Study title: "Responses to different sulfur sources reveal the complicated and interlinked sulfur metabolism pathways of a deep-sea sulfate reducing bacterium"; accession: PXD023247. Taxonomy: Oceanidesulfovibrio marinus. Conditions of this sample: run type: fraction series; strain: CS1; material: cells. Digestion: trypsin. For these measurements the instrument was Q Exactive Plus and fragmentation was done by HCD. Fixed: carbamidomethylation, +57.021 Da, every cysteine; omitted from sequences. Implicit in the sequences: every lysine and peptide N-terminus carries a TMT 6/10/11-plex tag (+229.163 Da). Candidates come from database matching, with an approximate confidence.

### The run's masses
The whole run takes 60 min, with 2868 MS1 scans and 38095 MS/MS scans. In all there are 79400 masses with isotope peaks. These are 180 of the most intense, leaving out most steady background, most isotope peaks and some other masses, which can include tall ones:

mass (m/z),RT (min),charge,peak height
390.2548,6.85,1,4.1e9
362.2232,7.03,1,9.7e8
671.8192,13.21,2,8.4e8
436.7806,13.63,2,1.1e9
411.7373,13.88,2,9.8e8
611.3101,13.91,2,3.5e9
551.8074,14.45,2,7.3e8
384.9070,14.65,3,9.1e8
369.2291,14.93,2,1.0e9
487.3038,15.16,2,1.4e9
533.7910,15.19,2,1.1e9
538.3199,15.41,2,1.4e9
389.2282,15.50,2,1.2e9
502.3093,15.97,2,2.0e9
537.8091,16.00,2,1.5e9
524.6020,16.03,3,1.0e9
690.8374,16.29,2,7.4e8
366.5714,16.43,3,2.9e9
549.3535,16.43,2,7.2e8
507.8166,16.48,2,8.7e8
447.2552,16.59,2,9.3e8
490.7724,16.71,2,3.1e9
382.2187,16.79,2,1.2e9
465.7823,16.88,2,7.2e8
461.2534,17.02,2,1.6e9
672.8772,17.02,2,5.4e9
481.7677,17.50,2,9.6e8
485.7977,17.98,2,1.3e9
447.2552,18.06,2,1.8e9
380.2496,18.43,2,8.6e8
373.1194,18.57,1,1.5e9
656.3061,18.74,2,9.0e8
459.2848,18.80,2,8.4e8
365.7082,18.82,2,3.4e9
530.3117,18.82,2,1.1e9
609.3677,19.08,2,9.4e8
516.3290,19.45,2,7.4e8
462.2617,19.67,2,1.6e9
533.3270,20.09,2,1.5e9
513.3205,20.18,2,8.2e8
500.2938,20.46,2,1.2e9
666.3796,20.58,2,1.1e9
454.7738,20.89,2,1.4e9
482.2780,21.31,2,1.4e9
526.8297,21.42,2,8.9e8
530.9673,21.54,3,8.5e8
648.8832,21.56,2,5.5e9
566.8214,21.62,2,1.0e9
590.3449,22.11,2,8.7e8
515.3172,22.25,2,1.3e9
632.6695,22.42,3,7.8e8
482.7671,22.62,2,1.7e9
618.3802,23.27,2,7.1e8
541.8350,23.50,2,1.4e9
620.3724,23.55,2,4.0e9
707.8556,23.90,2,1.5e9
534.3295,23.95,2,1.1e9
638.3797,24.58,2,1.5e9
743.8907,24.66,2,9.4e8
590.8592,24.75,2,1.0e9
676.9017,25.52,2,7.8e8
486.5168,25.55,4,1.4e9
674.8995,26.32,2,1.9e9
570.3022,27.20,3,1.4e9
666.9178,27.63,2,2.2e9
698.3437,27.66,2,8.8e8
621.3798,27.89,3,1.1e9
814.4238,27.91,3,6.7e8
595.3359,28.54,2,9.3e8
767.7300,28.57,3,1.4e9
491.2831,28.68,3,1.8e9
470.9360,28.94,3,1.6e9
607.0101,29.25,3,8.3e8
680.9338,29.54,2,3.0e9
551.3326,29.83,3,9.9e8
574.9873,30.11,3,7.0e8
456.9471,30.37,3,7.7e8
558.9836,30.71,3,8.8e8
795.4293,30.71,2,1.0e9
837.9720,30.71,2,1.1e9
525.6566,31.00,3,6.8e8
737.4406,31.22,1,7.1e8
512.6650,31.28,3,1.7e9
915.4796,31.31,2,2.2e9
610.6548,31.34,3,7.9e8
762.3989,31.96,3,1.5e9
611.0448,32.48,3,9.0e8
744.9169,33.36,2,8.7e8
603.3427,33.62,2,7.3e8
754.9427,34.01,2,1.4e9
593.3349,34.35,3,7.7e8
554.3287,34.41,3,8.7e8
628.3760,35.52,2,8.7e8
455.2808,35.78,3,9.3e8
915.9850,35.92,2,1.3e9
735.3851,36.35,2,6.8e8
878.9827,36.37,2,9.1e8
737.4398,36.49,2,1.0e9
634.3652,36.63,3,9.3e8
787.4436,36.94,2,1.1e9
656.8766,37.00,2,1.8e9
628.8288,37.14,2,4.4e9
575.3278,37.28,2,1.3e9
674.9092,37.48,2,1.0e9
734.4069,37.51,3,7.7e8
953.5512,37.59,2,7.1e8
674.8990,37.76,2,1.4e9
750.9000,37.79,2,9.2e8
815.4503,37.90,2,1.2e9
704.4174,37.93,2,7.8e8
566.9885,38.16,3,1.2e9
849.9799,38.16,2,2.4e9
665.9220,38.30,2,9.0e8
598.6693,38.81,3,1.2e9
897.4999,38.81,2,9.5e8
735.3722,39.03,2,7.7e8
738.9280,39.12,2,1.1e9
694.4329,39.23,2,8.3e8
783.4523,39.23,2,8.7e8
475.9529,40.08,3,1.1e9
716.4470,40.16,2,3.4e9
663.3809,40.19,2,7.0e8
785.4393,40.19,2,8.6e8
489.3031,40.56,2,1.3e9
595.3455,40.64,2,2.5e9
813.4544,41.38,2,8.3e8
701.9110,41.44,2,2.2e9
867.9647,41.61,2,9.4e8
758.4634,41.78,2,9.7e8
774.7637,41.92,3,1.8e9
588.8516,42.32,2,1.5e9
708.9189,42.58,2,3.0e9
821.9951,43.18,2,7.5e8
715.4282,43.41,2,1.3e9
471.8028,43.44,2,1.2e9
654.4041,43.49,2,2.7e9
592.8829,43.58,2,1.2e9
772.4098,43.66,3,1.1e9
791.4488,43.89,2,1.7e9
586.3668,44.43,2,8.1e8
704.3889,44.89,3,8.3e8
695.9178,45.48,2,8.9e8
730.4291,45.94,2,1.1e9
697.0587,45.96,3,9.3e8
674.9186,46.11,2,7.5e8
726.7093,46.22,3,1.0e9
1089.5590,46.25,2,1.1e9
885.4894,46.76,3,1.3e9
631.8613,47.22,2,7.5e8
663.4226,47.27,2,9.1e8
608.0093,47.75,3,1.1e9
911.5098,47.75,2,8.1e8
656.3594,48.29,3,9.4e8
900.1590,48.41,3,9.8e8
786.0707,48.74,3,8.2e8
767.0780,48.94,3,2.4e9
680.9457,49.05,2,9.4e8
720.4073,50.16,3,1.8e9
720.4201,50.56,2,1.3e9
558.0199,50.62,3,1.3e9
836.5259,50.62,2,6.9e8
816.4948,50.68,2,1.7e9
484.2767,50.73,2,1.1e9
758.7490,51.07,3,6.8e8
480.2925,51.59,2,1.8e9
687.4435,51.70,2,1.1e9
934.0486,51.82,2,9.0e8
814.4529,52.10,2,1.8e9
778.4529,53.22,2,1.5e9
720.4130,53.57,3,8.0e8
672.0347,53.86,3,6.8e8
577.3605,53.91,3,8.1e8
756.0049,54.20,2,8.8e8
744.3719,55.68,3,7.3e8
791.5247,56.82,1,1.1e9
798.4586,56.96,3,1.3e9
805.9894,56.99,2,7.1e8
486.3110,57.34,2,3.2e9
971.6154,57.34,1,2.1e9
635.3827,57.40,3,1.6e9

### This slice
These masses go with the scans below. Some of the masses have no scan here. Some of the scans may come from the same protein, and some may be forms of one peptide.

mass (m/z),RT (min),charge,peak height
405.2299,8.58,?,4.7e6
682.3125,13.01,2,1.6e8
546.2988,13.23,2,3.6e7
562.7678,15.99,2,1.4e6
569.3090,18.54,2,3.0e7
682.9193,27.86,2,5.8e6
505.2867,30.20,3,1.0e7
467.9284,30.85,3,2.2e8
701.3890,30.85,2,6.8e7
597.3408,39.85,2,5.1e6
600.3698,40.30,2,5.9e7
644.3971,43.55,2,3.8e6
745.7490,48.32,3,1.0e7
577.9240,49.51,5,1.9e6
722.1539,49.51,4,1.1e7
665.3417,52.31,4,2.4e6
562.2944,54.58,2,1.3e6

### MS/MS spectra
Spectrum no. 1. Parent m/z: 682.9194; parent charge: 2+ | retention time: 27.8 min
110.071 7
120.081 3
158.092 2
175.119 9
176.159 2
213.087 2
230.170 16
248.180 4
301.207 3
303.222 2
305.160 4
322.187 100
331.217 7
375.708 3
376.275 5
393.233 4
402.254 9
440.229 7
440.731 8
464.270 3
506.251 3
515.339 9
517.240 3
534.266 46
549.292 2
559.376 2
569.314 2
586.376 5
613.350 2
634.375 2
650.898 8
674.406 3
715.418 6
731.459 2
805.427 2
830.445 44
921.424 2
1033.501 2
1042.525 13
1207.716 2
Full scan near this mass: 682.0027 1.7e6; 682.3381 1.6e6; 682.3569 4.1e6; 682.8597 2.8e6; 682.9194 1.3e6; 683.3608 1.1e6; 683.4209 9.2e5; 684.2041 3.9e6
Interpretation: AYAVNQIK
Certainty: weak
Protein: Amino acid ABC transporter substrate-binding protein (E8L03_01745, A0ABX6NAW2), if the peptide is right
Fragment ions: 230.170 (cleaved tag), 376.275 (y1), 464.270 (b2), 301.207 (b1), 674.406 (precursor-NH3++), 731.459 (y4), 634.375 (b4)

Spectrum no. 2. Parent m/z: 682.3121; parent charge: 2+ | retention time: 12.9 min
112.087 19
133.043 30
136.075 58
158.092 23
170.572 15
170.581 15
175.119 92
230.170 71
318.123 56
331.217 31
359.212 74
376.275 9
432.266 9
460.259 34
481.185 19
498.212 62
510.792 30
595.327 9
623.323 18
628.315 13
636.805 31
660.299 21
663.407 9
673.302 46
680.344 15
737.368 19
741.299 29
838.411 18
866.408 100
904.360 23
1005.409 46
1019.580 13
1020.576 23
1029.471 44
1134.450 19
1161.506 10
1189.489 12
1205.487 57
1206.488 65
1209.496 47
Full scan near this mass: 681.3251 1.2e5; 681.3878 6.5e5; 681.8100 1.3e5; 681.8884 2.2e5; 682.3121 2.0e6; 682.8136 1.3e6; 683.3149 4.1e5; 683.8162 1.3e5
Interpretation: ETYGGEYCR
Certainty: very strong
Protein: Methyltransferase domain-containing protein (E8L03_00625, A0ABX6ND65)
Fragment ions: 866.408 (b6), 175.119 (y1), 359.212 (b1), 230.170 (cleaved tag), 498.212 (y3), 136.075 (Imm-Y), 318.123 (y2-NH3), 673.302 (precursor-H2O++), 1005.409 (y8), 1029.471 (b7), 460.259 (b2), 331.217 (a1), 133.043 (Imm-C(cam)), 741.299 (y6), 904.360 (y7), 158.092 (y1-NH3), 737.368 (b5), 112.087 (Imm-R-NH3), 481.185 (y3-NH3), 623.323 (b3), 838.411 (a6), 680.344 (b4), 595.327 (a3), 432.266 (a2)

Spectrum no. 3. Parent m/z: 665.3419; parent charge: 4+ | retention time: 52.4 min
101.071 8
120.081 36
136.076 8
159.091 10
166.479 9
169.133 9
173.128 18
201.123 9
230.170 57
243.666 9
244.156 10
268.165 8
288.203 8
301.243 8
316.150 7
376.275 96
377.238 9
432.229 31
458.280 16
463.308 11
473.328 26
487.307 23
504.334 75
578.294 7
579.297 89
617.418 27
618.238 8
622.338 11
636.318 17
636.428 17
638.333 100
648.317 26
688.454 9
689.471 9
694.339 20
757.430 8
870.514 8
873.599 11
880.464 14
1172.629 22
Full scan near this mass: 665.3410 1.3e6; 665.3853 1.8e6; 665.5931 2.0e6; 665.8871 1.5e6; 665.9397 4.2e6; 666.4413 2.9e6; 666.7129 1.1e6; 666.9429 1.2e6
Interpretation: no peptide assigned

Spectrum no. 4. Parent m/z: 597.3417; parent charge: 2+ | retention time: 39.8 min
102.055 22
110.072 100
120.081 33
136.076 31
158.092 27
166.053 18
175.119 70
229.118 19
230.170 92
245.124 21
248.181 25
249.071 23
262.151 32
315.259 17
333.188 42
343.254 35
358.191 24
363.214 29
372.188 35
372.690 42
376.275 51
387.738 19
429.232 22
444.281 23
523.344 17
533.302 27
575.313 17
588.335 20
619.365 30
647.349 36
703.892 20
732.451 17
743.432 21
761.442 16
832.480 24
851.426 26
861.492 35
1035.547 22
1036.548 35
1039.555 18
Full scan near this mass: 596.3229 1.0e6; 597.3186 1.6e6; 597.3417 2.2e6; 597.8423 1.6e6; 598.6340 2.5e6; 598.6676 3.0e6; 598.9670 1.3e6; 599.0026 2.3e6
Interpretation: LFELEASR
Certainty: very strong
Protein: HlyD family efflux transporter periplasmic adaptor subunit (DQK91_13225, A0A6P1ZES9)
Fragment ions: 230.170 (cleaved tag), 175.119 (y1), 333.188 (y3), 343.254 (b1), 861.492 (b5), 120.081 (Imm-F), 262.151 (y2), 619.365 (b3), 158.092 (y1-NH3), 851.426 (y7), 102.055 (Imm-E), 245.124 (y2-NH3), 588.335 (precursor-H2O++), 732.451 (b4), 315.259 (a1), 575.313 (y5)

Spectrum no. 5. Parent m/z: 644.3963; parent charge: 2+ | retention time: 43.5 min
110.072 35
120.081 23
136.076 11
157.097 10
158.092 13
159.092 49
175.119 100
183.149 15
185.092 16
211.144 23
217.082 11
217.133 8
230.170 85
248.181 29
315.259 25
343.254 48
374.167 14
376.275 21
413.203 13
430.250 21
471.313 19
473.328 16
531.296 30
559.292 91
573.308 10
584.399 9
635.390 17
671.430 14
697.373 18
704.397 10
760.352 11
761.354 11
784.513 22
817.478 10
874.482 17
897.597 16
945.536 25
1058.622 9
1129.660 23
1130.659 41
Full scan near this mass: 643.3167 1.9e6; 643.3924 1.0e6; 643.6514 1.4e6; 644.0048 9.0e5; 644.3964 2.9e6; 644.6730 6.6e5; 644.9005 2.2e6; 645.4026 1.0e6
Interpretation: LQLSLISER
Certainty: very strong
Protein: Dolichyl-diphosphooligosaccharide--protein glycosyltransferase (E8L03_05200, A0ABX6NDE4)
Fragment ions: 175.119 (y1), 230.170 (cleaved tag), 343.254 (b1), 945.536 (y8), 315.259 (a1), 784.513 (b5), 471.313 (b2), 635.390 (precursor-H2O++), 897.597 (b6), 374.167 (y3-NH3), 671.430 (b4), 158.092 (y1-NH3), 817.478 (y7), 704.397 (y6), 584.399 (b3)

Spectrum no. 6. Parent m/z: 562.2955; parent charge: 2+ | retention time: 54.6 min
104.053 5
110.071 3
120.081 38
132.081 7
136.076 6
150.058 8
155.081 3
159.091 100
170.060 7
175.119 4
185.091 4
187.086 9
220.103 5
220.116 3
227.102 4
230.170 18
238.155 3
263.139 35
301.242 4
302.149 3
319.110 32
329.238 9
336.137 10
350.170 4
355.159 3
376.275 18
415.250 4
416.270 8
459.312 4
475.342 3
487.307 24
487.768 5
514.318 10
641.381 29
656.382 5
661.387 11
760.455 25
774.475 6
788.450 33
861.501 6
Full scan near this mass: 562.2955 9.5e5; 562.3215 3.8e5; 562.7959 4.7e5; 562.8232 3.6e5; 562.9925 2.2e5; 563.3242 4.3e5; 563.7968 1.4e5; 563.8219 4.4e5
Interpretation: VSAPGFWM
Certainty: very strong
Protein: DUF4198 domain-containing protein (E8L03_04245, A0ABX6NCW3)
Fragment ions: 159.091 (Imm-W), 120.081 (Imm-F), 788.450 (b6), 641.381 (b5), 760.455 (a6), 487.307 (b3), 230.170 (cleaved tag), 336.137 (y2), 329.238 (b1), 150.058 (y1), 416.270 (b2), 104.053 (Imm-M), 301.242 (a1), 459.312 (a3), 302.149 (int(PGF)), 155.081 (int(PG))

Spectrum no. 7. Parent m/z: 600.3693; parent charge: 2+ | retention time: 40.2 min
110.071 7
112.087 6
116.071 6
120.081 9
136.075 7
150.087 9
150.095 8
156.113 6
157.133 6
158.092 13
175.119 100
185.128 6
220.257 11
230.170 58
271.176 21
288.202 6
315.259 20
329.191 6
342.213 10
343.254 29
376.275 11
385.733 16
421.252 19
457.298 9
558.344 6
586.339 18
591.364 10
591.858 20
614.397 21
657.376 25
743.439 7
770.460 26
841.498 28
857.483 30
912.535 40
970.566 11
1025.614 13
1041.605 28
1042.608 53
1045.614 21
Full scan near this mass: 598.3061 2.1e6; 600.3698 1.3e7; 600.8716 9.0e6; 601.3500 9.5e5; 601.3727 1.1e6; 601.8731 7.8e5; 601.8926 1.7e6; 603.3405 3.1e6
Interpretation: LNEALAAIR
Certainty: very strong
Protein: Amino acid ABC transporter substrate-binding protein (E8L03_01745, A0ABX6NAW2)
Fragment ions: 175.119 (y1), 230.170 (cleaved tag), 912.535 (b7), 857.483 (y8), 343.254 (b1), 841.498 (b6), 770.460 (b5), 657.376 (b4), 271.176 (y2-NH3), 614.397 (y6), 591.858 (precursor-NH3++), 315.259 (a1), 586.339 (b3), 158.092 (y1-NH3), 1025.614 (b8), 342.213 (y3-NH3), 591.364 (precursor-H2O++), 457.298 (b2), 743.439 (y7), 185.128 (int(AL)), 157.133 (int(AL-CO)), 288.202 (y2), 558.344 (a3), 112.087 (Imm-R-NH3)

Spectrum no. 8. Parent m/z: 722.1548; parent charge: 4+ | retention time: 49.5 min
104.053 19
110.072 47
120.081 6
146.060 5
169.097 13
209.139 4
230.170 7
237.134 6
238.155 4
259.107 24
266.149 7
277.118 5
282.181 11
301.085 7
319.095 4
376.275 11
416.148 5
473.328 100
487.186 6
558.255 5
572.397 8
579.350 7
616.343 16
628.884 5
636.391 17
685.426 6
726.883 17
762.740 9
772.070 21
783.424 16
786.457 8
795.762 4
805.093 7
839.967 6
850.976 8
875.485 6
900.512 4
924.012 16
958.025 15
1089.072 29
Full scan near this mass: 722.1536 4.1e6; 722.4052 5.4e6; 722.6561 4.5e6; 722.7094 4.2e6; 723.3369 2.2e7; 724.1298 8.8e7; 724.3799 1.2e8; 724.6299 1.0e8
Interpretation: VENLKDVLSDEVDFDHVPK
Certainty: very strong
Protein: HlyD family efflux transporter periplasmic adaptor subunit (DQK91_13225, A0A6P1ZES9)
Fragment ions: 473.328 (y2), 110.072 (Imm-H), 1089.072 (b15++), 772.070 (b16+++), 958.025 (b13++), 376.275 (y1), 850.976 (b11++), 572.397 (y3), 786.457 (b10++), 579.350 (b6++), 230.170 (cleaved tag), 805.093 (b17+++), 685.426 (b8++), 120.081 (Imm-F), 237.134 (int(HV)), 628.884 (b7++), 900.512 (b12++), 209.139 (int(HV-CO))

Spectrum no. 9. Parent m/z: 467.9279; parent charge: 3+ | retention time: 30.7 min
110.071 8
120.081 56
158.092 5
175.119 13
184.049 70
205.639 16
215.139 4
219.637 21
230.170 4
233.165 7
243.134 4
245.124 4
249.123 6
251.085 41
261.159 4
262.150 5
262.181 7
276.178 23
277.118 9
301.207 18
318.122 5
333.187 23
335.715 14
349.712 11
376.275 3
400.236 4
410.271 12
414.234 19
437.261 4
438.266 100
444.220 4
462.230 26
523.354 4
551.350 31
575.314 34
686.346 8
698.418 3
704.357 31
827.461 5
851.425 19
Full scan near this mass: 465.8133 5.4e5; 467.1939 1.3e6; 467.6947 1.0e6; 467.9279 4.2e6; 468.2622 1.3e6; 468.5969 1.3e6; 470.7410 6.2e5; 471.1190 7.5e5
Against scan 4, this peptide measures about 208.09 Da heavier. The peaks in common include that scan's y1, y2, y3, y5 and y7. Shifted by that mass: that scan's b1 to 551.350 (b3 here), b3 to 827.461 (b5 here).
Interpretation: AHLFELEASR
Certainty: very strong
Protein: HlyD family efflux transporter periplasmic adaptor subunit (DQK91_13225, A0A6P1ZES9)
Fragment ions: 438.266 (b2), 120.081 (Imm-F), 575.314 (y5), 551.350 (b3), 704.357 (y6), 462.230 (y4), 276.178 (b3++), 333.187 (y3), 219.637 (b2++), 851.425 (y7), 414.234 (b5++), 301.207 (b1), 175.119 (y1), 410.271 (a2), 349.712 (b4++), 277.118 (int(FE)), 686.346 (y6-H2O), 110.071 (Imm-H), 233.165 (int(LF-CO)), 249.123 (int(FE-CO)), 827.461 (b5), 158.092 (y1-NH3), 262.150 (y2), 523.354 (a3), 230.170 (cleaved tag), 245.124 (y2-NH3), 444.220 (y4-H2O), 215.139 (int(EL-CO)), 261.159 (int(LF)), 243.134 (int(EL)), 698.418 (b4)

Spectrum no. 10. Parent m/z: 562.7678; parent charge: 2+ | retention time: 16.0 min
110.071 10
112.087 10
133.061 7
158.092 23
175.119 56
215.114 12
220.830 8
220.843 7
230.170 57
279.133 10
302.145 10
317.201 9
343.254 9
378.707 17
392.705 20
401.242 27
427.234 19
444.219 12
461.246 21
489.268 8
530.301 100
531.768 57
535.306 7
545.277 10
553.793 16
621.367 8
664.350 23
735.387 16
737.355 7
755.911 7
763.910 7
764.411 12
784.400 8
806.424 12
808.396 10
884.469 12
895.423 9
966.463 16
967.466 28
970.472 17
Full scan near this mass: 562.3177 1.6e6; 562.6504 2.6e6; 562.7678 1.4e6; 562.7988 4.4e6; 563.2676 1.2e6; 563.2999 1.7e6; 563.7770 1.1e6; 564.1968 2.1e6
Interpretation: unidentified

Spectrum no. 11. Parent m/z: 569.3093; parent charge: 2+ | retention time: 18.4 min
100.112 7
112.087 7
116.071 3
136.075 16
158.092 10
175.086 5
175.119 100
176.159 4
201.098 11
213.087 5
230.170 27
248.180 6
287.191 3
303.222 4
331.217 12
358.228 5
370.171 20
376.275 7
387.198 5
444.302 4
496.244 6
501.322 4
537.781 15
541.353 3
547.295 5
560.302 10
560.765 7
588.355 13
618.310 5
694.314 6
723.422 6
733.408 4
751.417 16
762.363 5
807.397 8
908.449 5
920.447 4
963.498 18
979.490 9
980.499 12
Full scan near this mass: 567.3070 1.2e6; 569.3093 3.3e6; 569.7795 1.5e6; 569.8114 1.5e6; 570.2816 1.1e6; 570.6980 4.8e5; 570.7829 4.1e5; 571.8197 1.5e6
Interpretation: TLGSYPDR
Certainty: very strong
Protein: HlyD family efflux transporter periplasmic adaptor subunit (DQK91_13225, A0A6P1ZES9)
Fragment ions: 175.119 (y1), 230.170 (cleaved tag), 370.171 (y3-NH3), 963.498 (b7), 751.417 (b5), 136.075 (Imm-Y), 588.355 (b4), 331.217 (b1), 560.302 (precursor-H2O++), 158.092 (y1-NH3), 807.397 (y7), 112.087 (Imm-R-NH3), 694.314 (y6), 723.422 (a5), 213.087 (int(PD)), 387.198 (y3), 444.302 (b2), 733.408 (b5-H2O), 501.322 (b3), 303.222 (a1)

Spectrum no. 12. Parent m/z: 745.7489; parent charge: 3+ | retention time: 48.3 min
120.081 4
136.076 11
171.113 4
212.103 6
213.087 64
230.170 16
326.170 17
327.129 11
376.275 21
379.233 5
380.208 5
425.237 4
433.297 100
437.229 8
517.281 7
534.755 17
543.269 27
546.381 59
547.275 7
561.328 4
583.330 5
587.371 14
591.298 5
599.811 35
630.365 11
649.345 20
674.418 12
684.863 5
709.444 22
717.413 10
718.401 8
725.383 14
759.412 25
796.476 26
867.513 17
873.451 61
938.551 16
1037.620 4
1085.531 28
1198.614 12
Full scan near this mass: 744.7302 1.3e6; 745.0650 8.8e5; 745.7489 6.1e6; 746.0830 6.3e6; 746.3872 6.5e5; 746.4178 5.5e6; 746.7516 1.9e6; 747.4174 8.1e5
Interpretation: SAELENPDLVAASYLGK
Certainty: very strong
Protein: DUF4198 domain-containing protein (E8L03_04245, A0ABX6NCW3)
Fragment ions: 433.297 (y2), 213.087 (int(PD)), 873.451 (b6), 546.381 (y3), 1085.531 (b8), 796.476 (y5), 759.412 (b5), 709.444 (y4), 376.275 (y1), 867.513 (y6), 326.170 (int(PDL)), 938.551 (y7), 230.170 (cleaved tag), 1198.614 (b9), 327.129 (int(NPD)), 136.076 (Imm-Y), 630.365 (b4), 517.281 (b3), 212.103 (int(NP)), 1037.620 (y8), 425.237 (int(PDLV)), 171.113 (int(VA))

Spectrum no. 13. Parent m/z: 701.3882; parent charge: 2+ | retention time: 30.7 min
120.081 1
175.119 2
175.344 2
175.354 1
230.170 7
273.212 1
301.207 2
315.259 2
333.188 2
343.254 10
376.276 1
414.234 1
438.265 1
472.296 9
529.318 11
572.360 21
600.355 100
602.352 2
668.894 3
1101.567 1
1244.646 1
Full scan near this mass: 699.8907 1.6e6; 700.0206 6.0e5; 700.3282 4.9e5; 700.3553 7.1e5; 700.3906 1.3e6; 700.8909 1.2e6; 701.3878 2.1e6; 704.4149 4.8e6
Same neutral mass as scan 9, at another charge and at about the same time. The peaks in common include that scan's b1, b2, b5++, y1 and y3.
Interpretation: AHLFELEASR
Certainty: strong
Protein: HlyD family efflux transporter periplasmic adaptor subunit (DQK91_13225, A0A6P1ZES9)
Fragment ions: 230.170 (cleaved tag), 175.119 (y1), 301.207 (b1), 333.188 (y3), 438.265 (b2), 120.081 (Imm-F), 414.234 (b5++), 1101.567 (y9), 273.212 (a1)

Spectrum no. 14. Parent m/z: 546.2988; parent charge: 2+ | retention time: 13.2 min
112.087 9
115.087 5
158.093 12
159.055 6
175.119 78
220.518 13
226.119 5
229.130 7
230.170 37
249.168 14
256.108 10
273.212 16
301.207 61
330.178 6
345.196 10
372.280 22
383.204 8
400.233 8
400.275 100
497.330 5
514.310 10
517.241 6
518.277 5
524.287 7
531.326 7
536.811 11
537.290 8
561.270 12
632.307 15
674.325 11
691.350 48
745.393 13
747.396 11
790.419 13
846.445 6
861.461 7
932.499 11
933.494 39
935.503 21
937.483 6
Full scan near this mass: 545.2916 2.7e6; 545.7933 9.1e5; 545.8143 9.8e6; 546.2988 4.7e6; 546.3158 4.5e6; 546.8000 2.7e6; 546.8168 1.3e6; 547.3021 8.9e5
Interpretation: DSEALTAR
Certainty: very strong
Protein: Amino acid ABC transporter substrate-binding protein (E8L03_01745, A0ABX6NAW2)
Fragment ions: 175.119 (y1), 230.170 (cleaved tag), 632.307 (b4), 745.393 (b5), 561.270 (b3), 158.093 (y1-NH3), 747.396 (y7), 345.196 (b1), 112.087 (Imm-R-NH3), 537.290 (precursor-H2O++), 531.326 (y5), 229.130 (y2-NH3), 846.445 (b6), 330.178 (y3-NH3)

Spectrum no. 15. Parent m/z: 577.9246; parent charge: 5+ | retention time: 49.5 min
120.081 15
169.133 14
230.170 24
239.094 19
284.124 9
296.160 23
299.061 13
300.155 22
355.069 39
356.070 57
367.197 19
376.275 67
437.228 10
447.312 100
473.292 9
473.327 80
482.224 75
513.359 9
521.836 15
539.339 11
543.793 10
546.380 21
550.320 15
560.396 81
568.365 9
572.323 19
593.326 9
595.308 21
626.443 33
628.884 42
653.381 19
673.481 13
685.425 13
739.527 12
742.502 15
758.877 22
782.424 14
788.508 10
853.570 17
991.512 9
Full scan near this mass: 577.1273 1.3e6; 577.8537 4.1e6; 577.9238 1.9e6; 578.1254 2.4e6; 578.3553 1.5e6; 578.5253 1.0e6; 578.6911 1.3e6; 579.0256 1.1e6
The same neutral mass as scan 8, at another charge and at about the same time. Recurring here: that scan's b7++, b8++, y1 and y2.
Interpretation: VENLKDVLSDEVDFDHVPK
Certainty: strong
Protein: HlyD family efflux transporter periplasmic adaptor subunit (DQK91_13225, A0A6P1ZES9)
Fragment ions: 473.327 (y2), 376.275 (y1), 628.884 (b7++), 230.170 (cleaved tag), 758.877 (y11++), 572.323 (b3), 120.081 (Imm-F), 521.836 (b5++), 685.425 (b8++), 543.793 (y7++), 593.326 (y8++)

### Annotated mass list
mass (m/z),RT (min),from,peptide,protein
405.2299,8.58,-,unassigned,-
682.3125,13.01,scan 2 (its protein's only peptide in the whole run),ETYGGEYCR,Methyltransferase domain-containing protein (A0ABX6ND65) (rests on one peptide)
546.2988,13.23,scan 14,DSEALTAR,Amino acid ABC transporter substrate-binding protein (A0ABX6NAW2)
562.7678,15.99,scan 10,unassigned,-
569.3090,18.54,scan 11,TLGSYPDR,HlyD family efflux transporter periplasmic adaptor subunit (A0A6P1ZES9)
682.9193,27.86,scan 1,AYAVNQIK (only a guess),"Amino acid ABC transporter substrate-binding protein (A0ABX6NAW2), if the peptide is right"
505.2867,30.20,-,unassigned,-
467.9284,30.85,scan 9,AHLFELEASR,HlyD family efflux transporter periplasmic adaptor subunit (A0A6P1ZES9)
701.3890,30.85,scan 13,AHLFELEASR,HlyD family efflux transporter periplasmic adaptor subunit (A0A6P1ZES9)
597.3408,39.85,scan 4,LFELEASR,HlyD family efflux transporter periplasmic adaptor subunit (A0A6P1ZES9)
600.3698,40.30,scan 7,LNEALAAIR,Amino acid ABC transporter substrate-binding protein (A0ABX6NAW2)
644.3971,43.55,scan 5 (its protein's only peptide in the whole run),LQLSLISER,Dolichyl-diphosphooligosaccharide--protein glycosyltransferase (A0ABX6NDE4) (rests on one peptide)
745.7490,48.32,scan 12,SAELENPDLVAASYLGK,DUF4198 domain-containing protein (A0ABX6NCW3)
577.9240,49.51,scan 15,VENLKDVLSDEVDFDHVPK,HlyD family efflux transporter periplasmic adaptor subunit (A0A6P1ZES9)
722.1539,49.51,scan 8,VENLKDVLSDEVDFDHVPK,HlyD family efflux transporter periplasmic adaptor subunit (A0A6P1ZES9)
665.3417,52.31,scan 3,unassigned,-
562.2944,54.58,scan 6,VSAPGFWM,DUF4198 domain-containing protein (A0ABX6NCW3)

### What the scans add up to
- Scans 4, 8, 9, 11, 13 and 15: 4 peptides of HlyD family efflux transporter periplasmic adaptor subunit (DQK91_13225, A0A6P1ZES9). These scans cover residues 231-249, 293-302 and 312-319 of its 368 residues.
- Scans 6 and 12: 2 peptides of DUF4198 domain-containing protein (E8L03_04245, A0ABX6NCW3). These scans cover residues 56-72 and 220-227 of its 257 residues.
- Scans 7 and 14: 2 peptides of Amino acid ABC transporter substrate-binding protein (E8L03_01745, A0ABX6NAW2). These scans cover residues 227-243 of its 259 residues. Scan 1 may belong here too.